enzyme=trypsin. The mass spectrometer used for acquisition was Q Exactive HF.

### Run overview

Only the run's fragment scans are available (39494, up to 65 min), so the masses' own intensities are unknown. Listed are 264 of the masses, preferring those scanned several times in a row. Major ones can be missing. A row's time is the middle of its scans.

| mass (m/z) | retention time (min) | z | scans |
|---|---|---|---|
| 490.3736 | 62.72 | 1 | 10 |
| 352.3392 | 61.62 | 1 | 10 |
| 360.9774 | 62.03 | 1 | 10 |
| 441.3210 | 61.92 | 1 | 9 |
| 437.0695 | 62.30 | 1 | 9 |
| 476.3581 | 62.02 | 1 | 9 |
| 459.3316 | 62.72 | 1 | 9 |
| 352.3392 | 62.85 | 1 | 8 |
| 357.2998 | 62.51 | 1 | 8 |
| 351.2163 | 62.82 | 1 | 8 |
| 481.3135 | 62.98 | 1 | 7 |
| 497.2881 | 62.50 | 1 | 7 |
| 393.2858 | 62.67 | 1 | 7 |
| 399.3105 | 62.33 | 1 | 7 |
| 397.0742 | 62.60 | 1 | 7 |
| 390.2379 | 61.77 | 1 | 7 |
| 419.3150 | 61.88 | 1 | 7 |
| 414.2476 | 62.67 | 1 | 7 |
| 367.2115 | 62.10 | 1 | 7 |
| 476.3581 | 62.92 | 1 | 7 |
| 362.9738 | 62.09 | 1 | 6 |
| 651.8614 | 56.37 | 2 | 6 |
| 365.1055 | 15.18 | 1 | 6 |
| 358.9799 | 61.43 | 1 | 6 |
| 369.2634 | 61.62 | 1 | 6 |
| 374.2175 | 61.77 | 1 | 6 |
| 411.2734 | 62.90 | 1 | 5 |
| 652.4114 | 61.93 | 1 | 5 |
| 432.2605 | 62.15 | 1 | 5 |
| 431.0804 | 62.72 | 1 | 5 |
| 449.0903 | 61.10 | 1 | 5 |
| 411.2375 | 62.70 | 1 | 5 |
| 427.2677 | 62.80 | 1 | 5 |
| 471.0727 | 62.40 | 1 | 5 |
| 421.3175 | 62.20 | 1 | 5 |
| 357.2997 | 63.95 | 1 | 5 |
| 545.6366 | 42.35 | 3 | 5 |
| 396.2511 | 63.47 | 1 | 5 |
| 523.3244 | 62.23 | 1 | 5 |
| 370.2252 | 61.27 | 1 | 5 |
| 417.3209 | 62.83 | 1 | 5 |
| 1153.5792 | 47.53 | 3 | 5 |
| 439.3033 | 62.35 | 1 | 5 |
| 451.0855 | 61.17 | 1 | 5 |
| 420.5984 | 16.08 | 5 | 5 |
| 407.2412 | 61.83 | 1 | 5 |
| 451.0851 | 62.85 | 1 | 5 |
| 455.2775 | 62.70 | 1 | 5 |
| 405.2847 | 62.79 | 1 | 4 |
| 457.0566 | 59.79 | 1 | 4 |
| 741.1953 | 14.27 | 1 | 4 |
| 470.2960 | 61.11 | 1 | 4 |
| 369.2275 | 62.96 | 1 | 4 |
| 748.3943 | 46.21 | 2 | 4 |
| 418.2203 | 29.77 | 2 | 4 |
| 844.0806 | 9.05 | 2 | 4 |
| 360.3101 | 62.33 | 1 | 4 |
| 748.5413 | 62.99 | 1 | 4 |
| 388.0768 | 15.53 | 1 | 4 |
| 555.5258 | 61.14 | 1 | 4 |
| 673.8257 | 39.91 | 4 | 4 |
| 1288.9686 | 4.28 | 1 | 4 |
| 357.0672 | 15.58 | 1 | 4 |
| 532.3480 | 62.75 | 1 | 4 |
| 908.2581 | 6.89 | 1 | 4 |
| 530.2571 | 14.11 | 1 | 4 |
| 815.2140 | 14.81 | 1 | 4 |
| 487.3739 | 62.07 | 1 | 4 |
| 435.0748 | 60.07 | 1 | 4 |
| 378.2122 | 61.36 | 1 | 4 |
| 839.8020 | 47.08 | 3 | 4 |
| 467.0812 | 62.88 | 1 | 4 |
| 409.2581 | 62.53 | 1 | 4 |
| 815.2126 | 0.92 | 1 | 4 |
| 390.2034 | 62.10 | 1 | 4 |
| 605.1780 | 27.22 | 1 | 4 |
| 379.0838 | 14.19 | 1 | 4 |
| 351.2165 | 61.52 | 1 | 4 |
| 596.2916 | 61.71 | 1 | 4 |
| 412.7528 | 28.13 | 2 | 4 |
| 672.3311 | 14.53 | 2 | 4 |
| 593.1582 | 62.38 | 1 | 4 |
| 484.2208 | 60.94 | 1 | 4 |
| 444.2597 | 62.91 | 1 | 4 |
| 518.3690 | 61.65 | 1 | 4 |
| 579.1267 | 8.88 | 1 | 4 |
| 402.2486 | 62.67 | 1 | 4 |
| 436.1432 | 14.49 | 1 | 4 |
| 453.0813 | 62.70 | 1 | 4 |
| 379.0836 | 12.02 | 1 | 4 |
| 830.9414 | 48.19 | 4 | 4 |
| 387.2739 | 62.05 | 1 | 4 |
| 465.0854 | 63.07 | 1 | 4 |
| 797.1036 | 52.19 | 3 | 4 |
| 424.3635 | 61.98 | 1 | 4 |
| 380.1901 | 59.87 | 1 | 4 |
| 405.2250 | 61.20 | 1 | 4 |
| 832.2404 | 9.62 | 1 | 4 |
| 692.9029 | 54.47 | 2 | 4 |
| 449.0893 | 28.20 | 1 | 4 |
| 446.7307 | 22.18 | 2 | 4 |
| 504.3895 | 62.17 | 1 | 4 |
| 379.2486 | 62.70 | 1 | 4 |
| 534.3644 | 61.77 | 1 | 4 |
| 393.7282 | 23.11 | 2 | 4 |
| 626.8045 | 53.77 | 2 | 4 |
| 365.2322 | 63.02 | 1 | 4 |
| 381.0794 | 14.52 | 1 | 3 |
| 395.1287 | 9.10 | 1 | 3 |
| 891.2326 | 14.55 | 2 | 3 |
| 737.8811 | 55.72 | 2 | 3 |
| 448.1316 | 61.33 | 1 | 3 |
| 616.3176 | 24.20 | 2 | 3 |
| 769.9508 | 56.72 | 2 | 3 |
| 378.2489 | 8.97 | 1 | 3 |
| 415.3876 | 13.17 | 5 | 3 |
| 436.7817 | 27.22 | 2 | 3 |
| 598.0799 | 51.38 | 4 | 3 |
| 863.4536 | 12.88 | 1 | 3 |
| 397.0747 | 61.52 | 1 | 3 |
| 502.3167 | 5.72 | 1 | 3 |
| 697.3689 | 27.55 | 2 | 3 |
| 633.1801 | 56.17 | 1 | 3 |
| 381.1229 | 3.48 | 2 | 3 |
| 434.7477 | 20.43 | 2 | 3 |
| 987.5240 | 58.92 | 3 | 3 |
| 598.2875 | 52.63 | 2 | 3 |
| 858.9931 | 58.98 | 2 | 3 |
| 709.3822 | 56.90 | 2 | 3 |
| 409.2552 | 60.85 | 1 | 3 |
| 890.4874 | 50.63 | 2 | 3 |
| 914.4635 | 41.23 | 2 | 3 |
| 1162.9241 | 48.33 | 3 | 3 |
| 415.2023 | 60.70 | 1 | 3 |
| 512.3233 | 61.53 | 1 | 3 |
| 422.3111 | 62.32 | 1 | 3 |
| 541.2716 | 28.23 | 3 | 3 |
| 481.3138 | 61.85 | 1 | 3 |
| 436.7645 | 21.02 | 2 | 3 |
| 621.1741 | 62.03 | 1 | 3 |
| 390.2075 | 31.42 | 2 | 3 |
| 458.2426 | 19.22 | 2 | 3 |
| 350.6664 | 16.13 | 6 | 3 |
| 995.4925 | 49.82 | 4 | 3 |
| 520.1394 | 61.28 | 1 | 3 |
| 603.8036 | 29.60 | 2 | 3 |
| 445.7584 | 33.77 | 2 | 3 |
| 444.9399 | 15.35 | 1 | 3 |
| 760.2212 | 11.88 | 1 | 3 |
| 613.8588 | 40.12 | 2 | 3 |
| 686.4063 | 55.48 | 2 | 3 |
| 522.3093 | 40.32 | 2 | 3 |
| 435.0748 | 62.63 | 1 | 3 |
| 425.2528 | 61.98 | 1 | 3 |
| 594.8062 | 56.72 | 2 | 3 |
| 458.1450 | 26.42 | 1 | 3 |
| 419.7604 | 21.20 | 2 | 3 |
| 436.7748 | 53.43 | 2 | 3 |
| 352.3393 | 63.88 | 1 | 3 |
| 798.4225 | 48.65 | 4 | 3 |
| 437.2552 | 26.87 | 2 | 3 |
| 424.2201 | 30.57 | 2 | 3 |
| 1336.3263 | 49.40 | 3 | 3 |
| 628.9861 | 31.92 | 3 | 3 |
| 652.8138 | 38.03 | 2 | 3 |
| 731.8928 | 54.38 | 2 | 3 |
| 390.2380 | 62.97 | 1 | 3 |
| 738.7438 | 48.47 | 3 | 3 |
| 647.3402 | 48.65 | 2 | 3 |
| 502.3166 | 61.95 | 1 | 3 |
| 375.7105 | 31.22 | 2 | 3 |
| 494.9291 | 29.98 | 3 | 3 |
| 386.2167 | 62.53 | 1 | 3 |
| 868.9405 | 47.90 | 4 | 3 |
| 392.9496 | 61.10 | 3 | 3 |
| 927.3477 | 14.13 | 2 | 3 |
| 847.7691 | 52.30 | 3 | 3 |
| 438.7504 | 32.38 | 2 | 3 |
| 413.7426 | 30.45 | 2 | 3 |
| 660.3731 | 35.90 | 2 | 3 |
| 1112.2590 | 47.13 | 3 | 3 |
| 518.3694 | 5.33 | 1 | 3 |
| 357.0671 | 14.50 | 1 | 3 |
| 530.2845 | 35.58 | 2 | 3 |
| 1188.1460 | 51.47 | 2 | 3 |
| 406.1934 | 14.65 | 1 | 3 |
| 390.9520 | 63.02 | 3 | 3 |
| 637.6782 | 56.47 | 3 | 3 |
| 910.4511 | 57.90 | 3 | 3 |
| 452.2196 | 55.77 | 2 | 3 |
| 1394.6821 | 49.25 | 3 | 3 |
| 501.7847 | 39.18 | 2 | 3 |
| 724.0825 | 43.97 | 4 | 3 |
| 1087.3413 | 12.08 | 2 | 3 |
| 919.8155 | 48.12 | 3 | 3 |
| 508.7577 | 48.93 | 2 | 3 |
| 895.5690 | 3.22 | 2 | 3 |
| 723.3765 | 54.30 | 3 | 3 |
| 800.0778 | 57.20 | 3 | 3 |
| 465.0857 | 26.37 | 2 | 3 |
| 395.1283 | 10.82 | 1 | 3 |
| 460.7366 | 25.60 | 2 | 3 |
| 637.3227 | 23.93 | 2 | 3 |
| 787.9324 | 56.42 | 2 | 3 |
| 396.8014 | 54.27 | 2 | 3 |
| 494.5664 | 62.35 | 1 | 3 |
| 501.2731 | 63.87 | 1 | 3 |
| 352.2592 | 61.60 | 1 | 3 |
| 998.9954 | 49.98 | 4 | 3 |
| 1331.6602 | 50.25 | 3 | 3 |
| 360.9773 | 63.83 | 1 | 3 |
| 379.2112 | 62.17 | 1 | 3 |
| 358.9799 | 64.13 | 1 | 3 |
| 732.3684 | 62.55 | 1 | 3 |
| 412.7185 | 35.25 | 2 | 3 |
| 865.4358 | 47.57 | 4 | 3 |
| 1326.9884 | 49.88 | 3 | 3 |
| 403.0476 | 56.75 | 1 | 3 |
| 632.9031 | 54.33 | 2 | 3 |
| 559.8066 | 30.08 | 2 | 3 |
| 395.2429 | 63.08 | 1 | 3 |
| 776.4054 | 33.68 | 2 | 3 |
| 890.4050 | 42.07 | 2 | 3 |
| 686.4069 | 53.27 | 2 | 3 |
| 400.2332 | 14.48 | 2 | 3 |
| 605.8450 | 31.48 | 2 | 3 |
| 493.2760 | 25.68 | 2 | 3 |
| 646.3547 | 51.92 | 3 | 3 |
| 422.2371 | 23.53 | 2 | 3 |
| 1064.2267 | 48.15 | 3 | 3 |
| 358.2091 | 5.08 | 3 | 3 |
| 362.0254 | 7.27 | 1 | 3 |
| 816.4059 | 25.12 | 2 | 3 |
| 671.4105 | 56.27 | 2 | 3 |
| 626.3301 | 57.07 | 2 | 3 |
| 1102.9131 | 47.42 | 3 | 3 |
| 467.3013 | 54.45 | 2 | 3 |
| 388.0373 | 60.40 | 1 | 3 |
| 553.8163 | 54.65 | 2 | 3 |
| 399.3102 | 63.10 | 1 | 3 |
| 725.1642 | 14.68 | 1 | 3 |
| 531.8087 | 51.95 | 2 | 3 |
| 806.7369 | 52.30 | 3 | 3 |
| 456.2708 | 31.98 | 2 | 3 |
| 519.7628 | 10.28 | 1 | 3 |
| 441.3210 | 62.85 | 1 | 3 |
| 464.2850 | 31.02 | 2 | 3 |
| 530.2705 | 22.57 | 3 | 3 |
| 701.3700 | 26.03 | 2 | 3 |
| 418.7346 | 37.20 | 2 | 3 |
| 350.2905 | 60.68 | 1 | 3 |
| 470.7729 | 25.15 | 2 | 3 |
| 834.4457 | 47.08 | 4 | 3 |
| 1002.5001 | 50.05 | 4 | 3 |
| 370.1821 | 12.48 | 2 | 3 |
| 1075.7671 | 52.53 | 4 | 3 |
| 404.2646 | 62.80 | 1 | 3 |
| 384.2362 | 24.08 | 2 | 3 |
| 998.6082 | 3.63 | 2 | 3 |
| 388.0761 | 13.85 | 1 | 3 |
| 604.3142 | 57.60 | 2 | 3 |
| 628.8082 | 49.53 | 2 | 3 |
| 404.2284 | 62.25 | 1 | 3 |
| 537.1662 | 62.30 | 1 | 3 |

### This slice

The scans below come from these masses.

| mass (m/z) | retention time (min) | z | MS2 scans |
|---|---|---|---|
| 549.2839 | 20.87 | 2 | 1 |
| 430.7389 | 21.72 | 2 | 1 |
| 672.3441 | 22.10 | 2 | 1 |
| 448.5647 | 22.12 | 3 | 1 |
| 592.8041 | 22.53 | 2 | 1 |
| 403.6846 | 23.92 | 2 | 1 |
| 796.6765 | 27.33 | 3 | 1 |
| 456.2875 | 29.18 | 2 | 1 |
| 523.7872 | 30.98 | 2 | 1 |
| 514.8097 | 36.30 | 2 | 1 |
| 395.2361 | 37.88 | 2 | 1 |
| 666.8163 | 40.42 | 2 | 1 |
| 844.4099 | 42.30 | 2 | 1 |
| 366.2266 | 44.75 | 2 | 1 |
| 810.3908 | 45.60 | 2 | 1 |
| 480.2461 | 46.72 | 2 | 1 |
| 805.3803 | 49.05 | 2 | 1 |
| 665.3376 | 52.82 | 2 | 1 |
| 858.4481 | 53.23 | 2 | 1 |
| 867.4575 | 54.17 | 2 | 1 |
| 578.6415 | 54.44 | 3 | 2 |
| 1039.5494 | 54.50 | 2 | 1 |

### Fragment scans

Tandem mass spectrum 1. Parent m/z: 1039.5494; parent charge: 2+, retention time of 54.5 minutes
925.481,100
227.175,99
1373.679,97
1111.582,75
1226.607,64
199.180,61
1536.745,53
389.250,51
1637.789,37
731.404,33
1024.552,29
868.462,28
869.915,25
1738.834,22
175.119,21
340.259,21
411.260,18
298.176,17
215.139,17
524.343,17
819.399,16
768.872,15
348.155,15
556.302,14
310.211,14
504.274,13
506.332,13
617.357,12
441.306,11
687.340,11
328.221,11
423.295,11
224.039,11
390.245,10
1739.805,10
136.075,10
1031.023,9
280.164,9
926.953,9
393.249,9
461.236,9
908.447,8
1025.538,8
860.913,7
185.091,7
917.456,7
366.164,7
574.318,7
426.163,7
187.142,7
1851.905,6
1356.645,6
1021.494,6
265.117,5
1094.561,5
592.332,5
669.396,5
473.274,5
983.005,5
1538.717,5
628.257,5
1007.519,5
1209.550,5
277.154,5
Ion assignments:
175.119 y1+ +R
389.250 y3+ +TL
504.274 y4+ +D
617.357 y5+ +L
731.404 y6+ +N
868.462 y7+ +H
925.481 y8+ +G
1024.552 y9+ +V
1111.582 y10+ +S
1226.607 y11+ +D
1373.679 y12+ +F
687.340 y12++
1536.745 y13+ +Y
768.872 y13++
1637.789 y14+ +T
819.399 y14++
1738.834 y15+ +T
869.915 y15++
1851.905 y16+ +L
983.005 y17++ +L
227.175 b2+ +LL
340.259 b3+ +L
441.306 b4+ +T
908.447 y8-NH3+
1007.519 y9-NH3+
1094.561 y10-NH3+
1356.645 y12-NH3+
860.913 y15-H2O++
917.456 y16-H2O++
423.295 b4-H2O+
524.343 b5-H2O+
199.180 a2+
1031.023 parent-NH3++
187.142 internal LT-CO
215.139 internal LT
265.117 internal TY
310.211 internal LLT-H2O
328.221 internal LLT
348.155 internal TTY-H2O
366.164 internal TTY
426.163 internal YFD
136.075 Imm-Y
Possible peptides:
1. LLLTTYFDSVGHNLDTLR - tentative, 50%
2. LLLTTYFDSVGHNLDTIR - tentative, 50%
The sequence fits with Ile and with Leu.

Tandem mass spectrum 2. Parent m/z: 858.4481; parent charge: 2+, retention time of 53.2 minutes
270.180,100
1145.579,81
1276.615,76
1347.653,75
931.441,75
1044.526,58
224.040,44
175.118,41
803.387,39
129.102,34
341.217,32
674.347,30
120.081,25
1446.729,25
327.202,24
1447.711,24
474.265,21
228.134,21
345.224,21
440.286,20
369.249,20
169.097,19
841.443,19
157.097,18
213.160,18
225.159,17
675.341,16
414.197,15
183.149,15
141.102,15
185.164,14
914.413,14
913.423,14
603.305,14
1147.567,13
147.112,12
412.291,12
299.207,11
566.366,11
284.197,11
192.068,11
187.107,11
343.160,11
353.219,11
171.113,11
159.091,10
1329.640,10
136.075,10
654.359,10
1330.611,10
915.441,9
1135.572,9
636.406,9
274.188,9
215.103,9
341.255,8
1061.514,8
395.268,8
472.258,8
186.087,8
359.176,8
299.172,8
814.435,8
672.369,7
Ion assignments:
175.118 y1+ +R
274.188 y2+ +V
345.224 y3+ +A
474.265 y4+ +E
603.305 y5+ +E
674.347 y6+ +A
803.387 y7+ +E
931.441 y8+ +Q
1044.526 y9+ +L
1145.579 y10+ +T
1276.615 y11+ +M
1347.653 y12+ +A
1446.729 y13+ +V
157.097 b2+ +GV
270.180 b3+ +I
369.249 b4+ +V
440.286 b5+ +A
672.369 b7+ +MT
913.423 y8-H2O+
914.413 y8-NH3+
1329.640 y12-H2O+
1330.611 y12-NH3+
654.359 b7-H2O+
129.102 a2+
341.255 a4+
412.291 a5+
171.113 internal VA
185.164 internal VI-CO
213.160 internal VI
284.197 internal IVA
Possible peptides:
1. GVIVAMTLQEAEEAVR - fairly confident, 90%

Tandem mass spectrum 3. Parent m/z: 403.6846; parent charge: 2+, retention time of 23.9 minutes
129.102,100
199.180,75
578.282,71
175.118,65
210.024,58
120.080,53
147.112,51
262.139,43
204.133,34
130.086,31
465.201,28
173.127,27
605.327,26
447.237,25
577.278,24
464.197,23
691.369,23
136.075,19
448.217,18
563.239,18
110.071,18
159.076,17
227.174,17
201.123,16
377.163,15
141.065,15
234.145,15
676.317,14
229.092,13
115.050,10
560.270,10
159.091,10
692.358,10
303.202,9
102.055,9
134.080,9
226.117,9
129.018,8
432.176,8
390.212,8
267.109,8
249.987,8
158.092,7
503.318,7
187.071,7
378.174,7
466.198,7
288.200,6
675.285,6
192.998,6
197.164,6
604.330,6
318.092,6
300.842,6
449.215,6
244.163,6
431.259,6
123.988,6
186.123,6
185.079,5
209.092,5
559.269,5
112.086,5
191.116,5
Ion assignments:
147.112 y1+ +K
204.133 y2+ +G
390.212 y3+ +W
447.237 y4+ +G
115.050 b2+ +GG
229.092 b3+ +N
129.102 y1-H2O+
130.086 y1-NH3+
186.123 y2-H2O+
675.285 y6-NH3+
159.091 Imm-W
Possible peptides:
1. GGNMGWGK - fairly confident, 90%

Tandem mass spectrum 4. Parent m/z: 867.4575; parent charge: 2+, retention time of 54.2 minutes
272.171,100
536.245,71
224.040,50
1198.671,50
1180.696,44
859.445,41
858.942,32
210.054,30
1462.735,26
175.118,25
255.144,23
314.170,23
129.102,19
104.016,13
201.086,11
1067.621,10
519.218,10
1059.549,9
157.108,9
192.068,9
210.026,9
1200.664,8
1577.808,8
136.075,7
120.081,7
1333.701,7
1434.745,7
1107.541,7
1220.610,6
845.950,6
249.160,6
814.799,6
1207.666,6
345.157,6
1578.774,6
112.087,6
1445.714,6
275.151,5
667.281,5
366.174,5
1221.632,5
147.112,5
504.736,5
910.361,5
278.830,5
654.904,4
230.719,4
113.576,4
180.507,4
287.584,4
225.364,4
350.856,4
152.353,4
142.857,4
Ion assignments:
175.118 y1+ +R
272.171 y2+ +P
1067.621 y9+
1198.671 y10+ +M
1577.808 y13+ +YTD
536.245 b4+
667.281 b5+ +M
504.736 b8++ +PML
1107.541 b9+ +V
1220.610 b10+ +L
1333.701 b11+ +L
1462.735 b12+ +E
157.108 y1-H2O+
255.144 y2-NH3+
519.218 b4-NH3+
1445.714 b12-NH3+
1434.745 a12+
858.942 parent-NH3++
112.087 Imm-R-NH3
136.075 Imm-Y
859.445 parent-NH3++ isotope
Possible peptides:
1. RYTDMPMLVLLEPR - confident, 99%

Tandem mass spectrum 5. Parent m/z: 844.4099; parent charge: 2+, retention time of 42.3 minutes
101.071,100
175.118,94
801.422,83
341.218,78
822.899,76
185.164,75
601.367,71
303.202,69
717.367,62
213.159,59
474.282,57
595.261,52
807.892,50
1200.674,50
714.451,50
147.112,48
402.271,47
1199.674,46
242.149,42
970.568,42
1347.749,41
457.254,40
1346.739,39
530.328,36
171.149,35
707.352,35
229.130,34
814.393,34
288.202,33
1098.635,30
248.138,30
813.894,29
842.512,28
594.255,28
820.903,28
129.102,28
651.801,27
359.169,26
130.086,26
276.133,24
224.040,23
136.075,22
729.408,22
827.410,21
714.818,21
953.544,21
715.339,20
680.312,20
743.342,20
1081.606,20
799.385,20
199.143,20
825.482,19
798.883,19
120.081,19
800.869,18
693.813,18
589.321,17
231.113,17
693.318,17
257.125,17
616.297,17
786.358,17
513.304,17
Ion assignments: none made
Possible peptides: unidentified
Seems to contain ions of: VLQFTQQQLAQVGVK (2+, m/z 843.98): y1+ 147.112, b2+ 213.159, y3+ 303.202, b3+ 341.218, y4+ 402.271, y5+ 530.328, y6+ 601.367, y7+ 714.451, y8+ 842.512, y9+ 970.568, y11+ 1199.674, y12+ 1346.739

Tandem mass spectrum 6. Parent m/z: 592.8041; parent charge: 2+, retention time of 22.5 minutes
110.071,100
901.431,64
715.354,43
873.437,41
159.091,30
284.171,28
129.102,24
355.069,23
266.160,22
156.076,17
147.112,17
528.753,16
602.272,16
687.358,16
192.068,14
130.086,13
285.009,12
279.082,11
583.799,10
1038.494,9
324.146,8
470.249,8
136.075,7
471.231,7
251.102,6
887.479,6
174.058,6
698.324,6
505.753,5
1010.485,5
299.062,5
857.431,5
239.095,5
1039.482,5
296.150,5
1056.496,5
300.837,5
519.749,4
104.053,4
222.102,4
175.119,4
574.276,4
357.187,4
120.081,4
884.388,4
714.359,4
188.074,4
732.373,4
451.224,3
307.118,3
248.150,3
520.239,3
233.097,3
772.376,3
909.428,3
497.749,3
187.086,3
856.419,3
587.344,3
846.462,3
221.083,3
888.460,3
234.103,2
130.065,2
Ion assignments:
147.112 y1+ +K
284.171 y2+ +H
470.249 y3+ +W
357.187 b3+ +RAE
471.231 b4+ +N
602.272 b5+ +M
715.354 b6+ +L
901.431 b7+ +W
451.224 b7++
1038.494 b8+ +H
519.749 b8++
129.102 y1-H2O+
130.086 y1-NH3+
266.160 y2-H2O+
1010.485 y8-H2O+
505.753 y8-H2O++
698.324 b6-NH3+
574.276 a5+
687.358 a6+
873.437 a7+
583.799 parent-H2O++
296.150 internal WH-CO
324.146 internal WH
104.053 Imm-M
110.071 Imm-H
159.091 Imm-W
Possible peptides:
1. RAENMLWHK - confident, 99%

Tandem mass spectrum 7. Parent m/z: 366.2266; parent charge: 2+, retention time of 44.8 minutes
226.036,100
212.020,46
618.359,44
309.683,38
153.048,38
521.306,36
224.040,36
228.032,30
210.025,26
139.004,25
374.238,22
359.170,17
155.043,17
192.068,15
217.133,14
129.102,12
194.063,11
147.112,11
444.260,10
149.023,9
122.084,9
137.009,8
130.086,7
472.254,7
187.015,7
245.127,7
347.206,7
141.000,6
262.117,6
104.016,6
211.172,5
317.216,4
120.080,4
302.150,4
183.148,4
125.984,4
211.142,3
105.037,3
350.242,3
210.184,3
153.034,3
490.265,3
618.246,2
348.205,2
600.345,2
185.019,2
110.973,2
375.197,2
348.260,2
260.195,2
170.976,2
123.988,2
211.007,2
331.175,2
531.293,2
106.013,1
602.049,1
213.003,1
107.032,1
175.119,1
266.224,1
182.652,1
Ion assignments:
147.112 y1+ +K
260.195 y2+ +I
317.216 y3+ +G
374.238 y4+ +G
521.306 y5+ +F
618.359 y6+ +P
309.683 y6++
211.142 b2+ +IP
472.254 b5+ +FGG
129.102 y1-H2O+
130.086 y1-NH3+
183.148 a2+
444.260 a5+
262.117 internal FGG
302.150 internal PFG
359.170 internal PFGG
120.080 Imm-F
Possible peptides:
1. IPFGGIK - confident, 99%

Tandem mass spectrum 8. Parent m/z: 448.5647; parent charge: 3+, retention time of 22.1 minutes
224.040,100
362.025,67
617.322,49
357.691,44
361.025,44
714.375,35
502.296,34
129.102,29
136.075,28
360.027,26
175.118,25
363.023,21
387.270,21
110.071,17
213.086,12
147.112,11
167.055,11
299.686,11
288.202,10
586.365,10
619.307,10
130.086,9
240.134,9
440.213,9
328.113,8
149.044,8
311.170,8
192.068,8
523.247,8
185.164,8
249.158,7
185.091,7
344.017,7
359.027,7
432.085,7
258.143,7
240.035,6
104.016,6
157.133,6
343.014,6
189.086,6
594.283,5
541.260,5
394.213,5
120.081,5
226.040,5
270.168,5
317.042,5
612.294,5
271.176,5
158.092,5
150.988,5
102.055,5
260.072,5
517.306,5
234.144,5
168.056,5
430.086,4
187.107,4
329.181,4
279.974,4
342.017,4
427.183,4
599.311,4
Ion assignments:
175.118 y1+ +R
288.202 y2+ +I
387.270 y3+ +V
502.296 y4+ +D
617.322 y5+ +D
714.375 y6+ +P
357.691 y6++
258.143 b2+ +EK
158.092 y1-NH3+
271.176 y2-NH3+
599.311 y5-H2O+
240.134 b2-H2O+
185.091 b3-H2O++
440.213 b4-H2O+
541.260 b5-H2O+
612.294 b6-H2O+
102.055 a1+
311.170 internal KEA-H2O
328.113 internal PDD
329.181 internal KEA
427.183 internal PDDV
Possible peptides:
1. EKEATAPDDVIR - confident, 98%

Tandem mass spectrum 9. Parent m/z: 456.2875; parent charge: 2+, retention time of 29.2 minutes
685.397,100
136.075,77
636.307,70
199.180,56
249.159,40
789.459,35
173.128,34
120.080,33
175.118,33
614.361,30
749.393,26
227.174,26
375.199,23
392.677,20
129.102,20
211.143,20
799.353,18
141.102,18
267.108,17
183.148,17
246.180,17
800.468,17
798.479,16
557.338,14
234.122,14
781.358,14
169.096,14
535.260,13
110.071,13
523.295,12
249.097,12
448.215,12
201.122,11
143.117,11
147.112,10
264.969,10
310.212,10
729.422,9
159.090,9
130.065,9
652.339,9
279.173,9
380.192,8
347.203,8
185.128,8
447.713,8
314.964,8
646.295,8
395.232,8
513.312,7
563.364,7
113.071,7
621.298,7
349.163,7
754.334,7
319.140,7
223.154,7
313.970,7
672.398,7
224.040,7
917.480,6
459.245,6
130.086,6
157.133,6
Ion assignments:
175.118 y1+ +R
347.203 y3+ +AT
557.338 y5+ +PI
279.173 y5++
614.361 y6+ +G
685.397 y7+ +A
798.479 y8+ +L
227.174 b2+ +IL
199.180 a2+
Possible peptides:
1. ILAGPIATR - confident, 99%
Likely also present: NFGMPAPEGYRK (3+, m/z 456.22): y1+ 147.112, b3+ 319.140, y4+ 523.295, y5+ 652.339, y6+ 749.393, y8+ 917.480

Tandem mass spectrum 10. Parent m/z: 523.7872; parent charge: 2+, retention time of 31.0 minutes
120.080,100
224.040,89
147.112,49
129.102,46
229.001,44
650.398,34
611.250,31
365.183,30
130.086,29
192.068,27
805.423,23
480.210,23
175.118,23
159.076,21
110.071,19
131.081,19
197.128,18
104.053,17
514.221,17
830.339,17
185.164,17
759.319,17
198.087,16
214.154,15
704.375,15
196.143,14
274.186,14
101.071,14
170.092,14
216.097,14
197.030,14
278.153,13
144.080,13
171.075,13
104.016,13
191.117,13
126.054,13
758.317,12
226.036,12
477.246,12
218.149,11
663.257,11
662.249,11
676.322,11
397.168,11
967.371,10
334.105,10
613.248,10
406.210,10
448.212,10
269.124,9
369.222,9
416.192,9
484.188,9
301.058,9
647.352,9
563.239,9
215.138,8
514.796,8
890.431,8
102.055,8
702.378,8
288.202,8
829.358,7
Ion assignments:
147.112 y1+ +K
218.149 y2+ +A
406.210 y4+ +GM
477.246 y5+ +A
647.352 y7+ +GL
704.375 y8+ +G
805.423 y9+ +T
129.102 y1-H2O+
130.086 y1-NH3+
101.071 a1+
214.154 a2+
104.053 Imm-M
Possible peptides:
1. QLTGGLAGMAK - confident, 99%

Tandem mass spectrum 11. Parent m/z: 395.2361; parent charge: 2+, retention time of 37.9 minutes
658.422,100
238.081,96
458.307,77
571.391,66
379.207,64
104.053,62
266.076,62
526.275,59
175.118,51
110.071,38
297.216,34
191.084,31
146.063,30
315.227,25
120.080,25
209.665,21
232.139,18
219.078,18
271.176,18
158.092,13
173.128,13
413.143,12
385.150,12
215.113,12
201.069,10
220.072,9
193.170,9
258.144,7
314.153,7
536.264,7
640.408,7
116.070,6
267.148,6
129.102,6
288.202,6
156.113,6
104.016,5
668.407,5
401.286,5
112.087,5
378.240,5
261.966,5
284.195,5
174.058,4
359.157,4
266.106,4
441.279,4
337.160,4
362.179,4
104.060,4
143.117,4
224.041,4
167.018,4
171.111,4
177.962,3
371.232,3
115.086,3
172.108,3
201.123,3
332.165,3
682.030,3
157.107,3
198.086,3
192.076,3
Ion assignments:
175.118 y1+ +R
288.202 y2+ +I
401.286 y3+ +I
458.307 y4+ +G
571.391 y5+ +L
658.422 y6+ +S
219.078 b2+ +MS
332.165 b3+ +L
157.107 y1-H2O+
158.092 y1-NH3+
271.176 y2-NH3+
441.279 y4-NH3+
640.408 y6-H2O+
201.069 b2-H2O+
314.153 b3-H2O+
191.084 a2+
143.117 internal LG-CO
171.111 internal LG
173.128 internal SL-CO
201.123 internal SL
258.144 internal SLG
284.195 internal LGI
104.053 Imm-M
112.087 Imm-R-NH3
Possible peptides:
1. MSLGIIR - confident, 99%

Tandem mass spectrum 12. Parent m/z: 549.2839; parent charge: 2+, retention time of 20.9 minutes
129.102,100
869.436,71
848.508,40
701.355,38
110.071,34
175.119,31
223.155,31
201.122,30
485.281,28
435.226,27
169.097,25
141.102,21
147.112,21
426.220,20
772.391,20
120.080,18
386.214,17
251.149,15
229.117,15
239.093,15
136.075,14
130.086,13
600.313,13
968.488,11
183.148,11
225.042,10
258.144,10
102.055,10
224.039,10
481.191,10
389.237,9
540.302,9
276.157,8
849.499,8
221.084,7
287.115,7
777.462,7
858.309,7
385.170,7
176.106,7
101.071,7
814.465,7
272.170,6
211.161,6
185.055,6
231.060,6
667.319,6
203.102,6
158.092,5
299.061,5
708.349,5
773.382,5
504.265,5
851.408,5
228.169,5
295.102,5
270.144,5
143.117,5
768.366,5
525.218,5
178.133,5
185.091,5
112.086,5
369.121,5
Ion assignments:
175.119 y1+ +R
386.214 y4+ +GPG
485.281 y5+ +V
600.313 y6+ +D
701.355 y7+ +T
772.391 y8+ +A
869.436 y9+ +P
435.226 y9++
229.117 b2+ +VE
158.092 y1-NH3+
426.220 y9-H2O++
201.122 a2+
270.144 internal PAT
385.170 internal PATD
102.055 Imm-E
112.086 Imm-R-NH3
Possible peptides:
1. VEPATDVGPGR - confident, 99%
Likely also present: KVTTYDIEK (2+, m/z 548.80): y1+ 147.112, b2+ 228.169, y2+ 276.157, y3+ 389.237, y4+ 504.265, b6+ 708.349, y8+ 968.488

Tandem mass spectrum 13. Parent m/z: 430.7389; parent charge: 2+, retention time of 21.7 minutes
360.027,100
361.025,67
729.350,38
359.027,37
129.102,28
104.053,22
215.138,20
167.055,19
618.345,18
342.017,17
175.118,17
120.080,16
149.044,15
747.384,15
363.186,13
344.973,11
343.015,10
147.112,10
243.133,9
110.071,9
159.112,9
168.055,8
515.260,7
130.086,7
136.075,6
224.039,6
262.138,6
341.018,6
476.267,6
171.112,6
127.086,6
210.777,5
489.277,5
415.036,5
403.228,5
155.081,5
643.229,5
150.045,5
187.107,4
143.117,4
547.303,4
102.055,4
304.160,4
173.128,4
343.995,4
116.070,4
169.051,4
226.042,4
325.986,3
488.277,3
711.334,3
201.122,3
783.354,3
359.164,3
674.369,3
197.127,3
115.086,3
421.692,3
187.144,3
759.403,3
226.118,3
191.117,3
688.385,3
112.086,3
Ion assignments:
147.112 y1+ +K
262.138 y2+ +D
363.186 y3+ +T
476.267 y4+ +I
547.303 y5+ +A
618.345 y6+ +A
747.384 y7+ +E
243.133 b2+ +IE
129.102 y1-H2O+
130.086 y1-NH3+
215.138 a2+
102.055 Imm-E
Possible peptides:
1. IEAAITDK - confident, 99%

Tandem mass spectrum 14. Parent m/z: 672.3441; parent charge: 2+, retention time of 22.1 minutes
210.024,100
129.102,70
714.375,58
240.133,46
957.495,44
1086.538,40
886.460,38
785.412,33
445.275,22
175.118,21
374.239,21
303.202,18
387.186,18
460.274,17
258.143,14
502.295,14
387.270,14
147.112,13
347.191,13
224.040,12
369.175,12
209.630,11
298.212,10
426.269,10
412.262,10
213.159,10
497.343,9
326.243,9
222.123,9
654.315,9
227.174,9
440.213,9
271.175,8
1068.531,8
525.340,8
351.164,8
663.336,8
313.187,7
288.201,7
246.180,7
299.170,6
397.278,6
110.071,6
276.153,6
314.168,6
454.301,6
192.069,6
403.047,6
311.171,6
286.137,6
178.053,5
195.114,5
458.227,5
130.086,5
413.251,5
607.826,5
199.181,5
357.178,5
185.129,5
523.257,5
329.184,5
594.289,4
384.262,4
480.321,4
Same neutral mass as scan 8, in a different charge state and at about the same time. Shared peaks include that scan's b2+, y1+, y2+, y3+, y4+ and y6+.
Ion assignments:
175.118 y1+ +R
288.201 y2+ +I
387.270 y3+ +V
502.295 y4+ +D
714.375 y6+ +PD
785.412 y7+ +A
886.460 y8+ +T
957.495 y9+ +A
1086.538 y10+ +E
607.826 y11++ +K
258.143 b2+ +EK
387.186 b3+ +E
458.227 b4+ +A
271.175 y2-NH3+
1068.531 y10-H2O+
240.133 b2-H2O+
369.175 b3-H2O+
440.213 b4-H2O+
663.336 parent-H2O++
213.159 internal VI
Possible peptides:
1. EKEATAPDDVIR - confident, 99%

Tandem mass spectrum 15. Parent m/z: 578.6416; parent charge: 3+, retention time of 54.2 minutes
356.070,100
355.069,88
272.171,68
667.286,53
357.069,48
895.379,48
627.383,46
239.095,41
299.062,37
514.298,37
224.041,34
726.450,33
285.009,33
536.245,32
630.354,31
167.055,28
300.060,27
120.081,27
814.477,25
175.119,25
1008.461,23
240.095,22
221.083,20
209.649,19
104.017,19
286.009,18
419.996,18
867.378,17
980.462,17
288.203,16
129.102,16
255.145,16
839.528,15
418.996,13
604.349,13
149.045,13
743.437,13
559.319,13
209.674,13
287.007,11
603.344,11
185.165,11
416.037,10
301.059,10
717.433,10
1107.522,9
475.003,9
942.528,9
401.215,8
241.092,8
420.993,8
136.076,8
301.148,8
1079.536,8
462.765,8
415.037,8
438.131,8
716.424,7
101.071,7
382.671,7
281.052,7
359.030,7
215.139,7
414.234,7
Same neutral mass as scan 4, in a different charge state and at about the same time. Recurring here: that scan's b4+, b5+, b9+, y1+ and y2+.
Ion assignments:
175.119 y1+ +R
272.171 y2+ +P
401.215 y3+ +E
514.298 y4+ +L
627.383 y5+ +L
726.450 y6+ +V
839.528 y7+ +L
536.245 b4+
667.286 b5+ +M
382.671 b6++ +P
895.379 b7+ +M
1008.461 b8+ +L
1107.522 b9+ +V
255.145 y2-NH3+
980.462 a8+
1079.536 a9+
136.076 Imm-Y
Possible peptides:
1. RYTDMPMLVLLEPR - confident, 99%

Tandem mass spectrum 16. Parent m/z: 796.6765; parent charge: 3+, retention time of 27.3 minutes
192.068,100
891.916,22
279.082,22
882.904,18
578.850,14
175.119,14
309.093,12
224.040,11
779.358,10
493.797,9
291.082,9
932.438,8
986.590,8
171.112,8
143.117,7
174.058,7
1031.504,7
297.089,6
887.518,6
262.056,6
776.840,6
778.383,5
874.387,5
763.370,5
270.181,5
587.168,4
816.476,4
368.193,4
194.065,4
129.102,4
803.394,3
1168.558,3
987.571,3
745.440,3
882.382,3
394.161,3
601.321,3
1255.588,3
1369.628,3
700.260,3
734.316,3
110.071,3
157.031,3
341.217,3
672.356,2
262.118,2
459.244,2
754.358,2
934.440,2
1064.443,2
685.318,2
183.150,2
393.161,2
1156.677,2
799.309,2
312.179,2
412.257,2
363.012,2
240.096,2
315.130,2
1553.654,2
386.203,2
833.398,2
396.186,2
Ion assignments: none made
Possible peptides: unknown

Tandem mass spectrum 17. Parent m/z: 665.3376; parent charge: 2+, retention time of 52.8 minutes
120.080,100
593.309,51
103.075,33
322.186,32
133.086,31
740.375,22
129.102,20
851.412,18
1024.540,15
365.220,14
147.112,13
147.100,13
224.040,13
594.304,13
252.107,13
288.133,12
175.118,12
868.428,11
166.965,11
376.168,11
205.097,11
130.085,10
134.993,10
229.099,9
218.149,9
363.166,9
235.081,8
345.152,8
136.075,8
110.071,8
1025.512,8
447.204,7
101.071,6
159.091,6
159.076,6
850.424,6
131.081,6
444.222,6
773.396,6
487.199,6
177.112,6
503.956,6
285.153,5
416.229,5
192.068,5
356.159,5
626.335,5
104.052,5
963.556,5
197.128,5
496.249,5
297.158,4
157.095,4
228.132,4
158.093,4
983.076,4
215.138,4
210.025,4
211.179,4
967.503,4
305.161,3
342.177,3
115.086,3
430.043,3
Ion assignments:
147.112 y1+ +K
218.149 y2+ +A
365.220 y3+ +F
496.249 y4+ +M
593.309 y5+ +P
740.375 y6+ +F
868.428 y7+ +Q
967.503 y8+ +V
1024.540 y9+ +G
159.076 b2+ +GT
363.166 b4+ +FG
129.102 y1-H2O+
130.085 y1-NH3+
851.412 y7-NH3+
288.133 b3-H2O+
345.152 b4-H2O+
444.222 b5-H2O+
131.081 a2+
157.095 internal GV
205.097 internal FG
228.132 internal VQ
229.099 internal PM
285.153 internal GVQ
376.168 internal FPM
447.204 internal PMFA
101.071 Imm-Q
104.052 Imm-M
120.080 Imm-F
Possible peptides:
1. GTFGVQFPMFAK - confident, 99%

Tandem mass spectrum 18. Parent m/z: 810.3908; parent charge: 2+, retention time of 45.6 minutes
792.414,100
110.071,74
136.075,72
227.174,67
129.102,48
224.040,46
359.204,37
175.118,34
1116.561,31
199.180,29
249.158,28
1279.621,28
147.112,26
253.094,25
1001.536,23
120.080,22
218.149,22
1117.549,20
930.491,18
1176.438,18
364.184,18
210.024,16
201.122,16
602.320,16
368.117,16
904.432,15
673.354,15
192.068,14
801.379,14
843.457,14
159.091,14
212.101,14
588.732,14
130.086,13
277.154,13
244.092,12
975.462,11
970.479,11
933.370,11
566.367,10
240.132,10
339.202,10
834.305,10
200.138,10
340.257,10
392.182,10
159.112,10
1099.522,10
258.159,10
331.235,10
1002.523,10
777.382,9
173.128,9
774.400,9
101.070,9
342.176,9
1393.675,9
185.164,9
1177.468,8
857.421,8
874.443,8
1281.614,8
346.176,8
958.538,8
Ion assignments:
147.112 y1+ +K
218.149 y2+ +A
331.235 y3+ +I
958.538 y9+
253.094 b2+ +HD
368.117 b3+ +D
834.305 b7+
933.370 b8+ +V
1176.438 b10+ +NE
588.732 b10++
129.102 y1-H2O+
130.086 y1-NH3+
200.138 y2-H2O+
201.122 y2-NH3+
801.379 parent-H2O++
110.071 Imm-H
136.075 Imm-Y
Possible peptides:
1. HDDMYTAVNELIAK - confident, 99%

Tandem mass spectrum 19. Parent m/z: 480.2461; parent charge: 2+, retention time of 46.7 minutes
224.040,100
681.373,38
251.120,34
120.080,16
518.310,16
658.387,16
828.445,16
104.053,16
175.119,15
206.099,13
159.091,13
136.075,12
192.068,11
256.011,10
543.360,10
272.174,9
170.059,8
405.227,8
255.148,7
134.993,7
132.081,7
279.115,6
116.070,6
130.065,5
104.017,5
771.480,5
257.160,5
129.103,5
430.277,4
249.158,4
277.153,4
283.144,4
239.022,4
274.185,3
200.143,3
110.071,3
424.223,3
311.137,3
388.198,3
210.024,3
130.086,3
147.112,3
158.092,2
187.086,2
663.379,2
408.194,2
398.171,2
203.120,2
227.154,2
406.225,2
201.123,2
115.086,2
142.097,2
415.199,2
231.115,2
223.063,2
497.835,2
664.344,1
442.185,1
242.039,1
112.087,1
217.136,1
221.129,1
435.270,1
Ion assignments:
175.119 y1+ +R
274.185 y2+ +V
405.227 y3+ +M
518.310 y4+ +L
681.373 y5+ +Y
828.445 y6+ +F
279.115 b2+ +MF
158.092 y1-NH3+
257.160 y2-NH3+
388.198 y3-NH3+
664.344 y5-NH3+
251.120 a2+
408.194 internal YLM
424.223 internal FYL
104.053 Imm-M
112.087 Imm-R-NH3
120.080 Imm-F
136.075 Imm-Y
Possible peptides:
1. MFYLMVR - confident, 99%

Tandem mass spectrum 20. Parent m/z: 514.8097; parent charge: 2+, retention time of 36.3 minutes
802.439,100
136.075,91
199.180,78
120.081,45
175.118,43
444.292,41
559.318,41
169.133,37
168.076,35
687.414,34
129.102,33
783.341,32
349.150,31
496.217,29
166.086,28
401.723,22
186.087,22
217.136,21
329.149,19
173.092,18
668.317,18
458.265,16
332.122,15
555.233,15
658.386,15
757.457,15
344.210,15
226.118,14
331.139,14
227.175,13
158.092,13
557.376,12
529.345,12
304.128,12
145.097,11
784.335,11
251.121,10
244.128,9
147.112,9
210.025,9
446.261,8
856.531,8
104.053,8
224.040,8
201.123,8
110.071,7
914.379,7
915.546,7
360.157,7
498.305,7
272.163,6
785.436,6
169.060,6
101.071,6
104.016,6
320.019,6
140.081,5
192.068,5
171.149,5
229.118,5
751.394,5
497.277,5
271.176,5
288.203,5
Ion assignments:
175.118 y1+ +R
444.292 y4+ +GIV
559.318 y5+ +D
687.414 y6+ +K
344.210 y6++
802.439 y7+ +D
401.723 y7++
458.265 y8++ +I
227.175 b2+ +LI
158.092 y1-NH3+
199.180 a2+
Possible peptides:
1. LIDKDGIVR - confident, 98%

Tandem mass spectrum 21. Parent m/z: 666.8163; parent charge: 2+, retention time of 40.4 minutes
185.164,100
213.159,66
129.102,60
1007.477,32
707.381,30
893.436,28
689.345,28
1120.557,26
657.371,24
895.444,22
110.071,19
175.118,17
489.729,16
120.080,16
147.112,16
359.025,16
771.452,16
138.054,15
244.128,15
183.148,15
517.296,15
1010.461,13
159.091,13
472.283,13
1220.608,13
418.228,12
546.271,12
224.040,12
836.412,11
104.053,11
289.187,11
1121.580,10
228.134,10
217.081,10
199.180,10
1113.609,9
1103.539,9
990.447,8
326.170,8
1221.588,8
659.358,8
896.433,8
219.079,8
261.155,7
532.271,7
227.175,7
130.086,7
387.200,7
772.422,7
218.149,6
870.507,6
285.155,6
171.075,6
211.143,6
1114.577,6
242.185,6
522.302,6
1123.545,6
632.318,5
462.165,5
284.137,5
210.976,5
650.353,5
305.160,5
Ion assignments:
147.112 y1+ +K
261.155 y2+ +N
657.371 y5+ +PWI
217.081 b2+ +TD
462.165 b4+ +MN
129.102 y1-H2O+
130.086 y1-NH3+
244.128 y2-NH3+
104.053 Imm-M
159.091 Imm-W
Possible peptides:
1. TDMNVDPWINK - fairly confident, 90%
Likely also present: VILNGFGDVEAAK (2+, m/z 666.86): b2+ 213.159, y2+ 218.149, y3+ 289.187, y4+ 418.228, y5+ 517.296, y7+ 689.345, y8+ 836.412, y9+ 893.436, y10+ 1007.477, y11+ 1120.557

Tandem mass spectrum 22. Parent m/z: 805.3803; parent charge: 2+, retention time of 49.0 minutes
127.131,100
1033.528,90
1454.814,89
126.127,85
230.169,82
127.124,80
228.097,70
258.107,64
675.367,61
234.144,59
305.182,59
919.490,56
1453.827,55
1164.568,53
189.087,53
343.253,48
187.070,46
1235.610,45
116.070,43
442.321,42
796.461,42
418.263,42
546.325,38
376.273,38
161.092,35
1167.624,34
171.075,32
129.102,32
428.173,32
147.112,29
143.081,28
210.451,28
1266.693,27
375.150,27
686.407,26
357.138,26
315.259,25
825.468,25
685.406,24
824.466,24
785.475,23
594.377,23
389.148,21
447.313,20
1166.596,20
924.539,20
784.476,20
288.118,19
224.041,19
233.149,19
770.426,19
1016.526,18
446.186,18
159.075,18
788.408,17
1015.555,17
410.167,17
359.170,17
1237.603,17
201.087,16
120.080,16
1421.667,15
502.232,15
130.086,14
Ion assignments:
147.112 y1+ +K
234.144 y2+ +S
305.182 y3+ +A
418.263 y4+ +L
546.325 y5+ +Q
675.367 y6+ +E
919.490 y8+ +LM
1033.528 y9+ +N
1164.568 y10+ +M
1235.610 y11+ +A
1421.667 y13+ +GE
189.087 b2+ +ST
375.150 b4+ +GE
446.186 b5+ +A
129.102 y1-H2O+
130.086 y1-NH3+
171.075 b2-H2O+
228.097 b3-H2O+
357.138 b4-H2O+
428.173 b5-H2O+
161.092 a2+
258.107 internal GEA
288.118 internal TGE
389.148 internal MEQ
502.232 internal LMEQ
Possible peptides:
1. STGEAMNLMEQLASK - confident, 99%

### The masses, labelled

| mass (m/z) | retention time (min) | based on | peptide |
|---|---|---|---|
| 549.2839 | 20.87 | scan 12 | VEPATDVGPGR |
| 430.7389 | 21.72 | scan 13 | IEAAITDK |
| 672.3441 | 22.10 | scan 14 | EKEATAPDDVIR |
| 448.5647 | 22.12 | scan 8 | EKEATAPDDVIR |
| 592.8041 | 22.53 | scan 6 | RAENMLWHK |
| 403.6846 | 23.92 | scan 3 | GGNMGWGK |
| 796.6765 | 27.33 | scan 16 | unknown |
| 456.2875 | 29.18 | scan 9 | ILAGPIATR |
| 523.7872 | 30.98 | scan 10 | QLTGGLAGMAK |
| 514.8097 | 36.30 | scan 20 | LIDKDGIVR |
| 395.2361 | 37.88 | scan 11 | MSLGIIR |
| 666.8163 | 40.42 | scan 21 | TDMNVDPWINK |
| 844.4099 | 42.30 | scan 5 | unknown |
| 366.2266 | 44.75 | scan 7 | IPFGGIK |
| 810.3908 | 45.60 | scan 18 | HDDMYTAVNELIAK |
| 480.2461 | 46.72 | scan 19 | MFYLMVR |
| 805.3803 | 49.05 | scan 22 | STGEAMNLMEQLASK |
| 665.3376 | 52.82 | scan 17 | GTFGVQFPMFAK |
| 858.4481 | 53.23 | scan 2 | GVIVAMTLQEAEEAVR |
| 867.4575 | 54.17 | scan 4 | RYTDMPMLVLLEPR |
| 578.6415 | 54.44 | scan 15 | RYTDMPMLVLLEPR |
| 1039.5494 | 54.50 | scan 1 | LLLTTYFDSVGHNLDTLR (I or L uncertain) |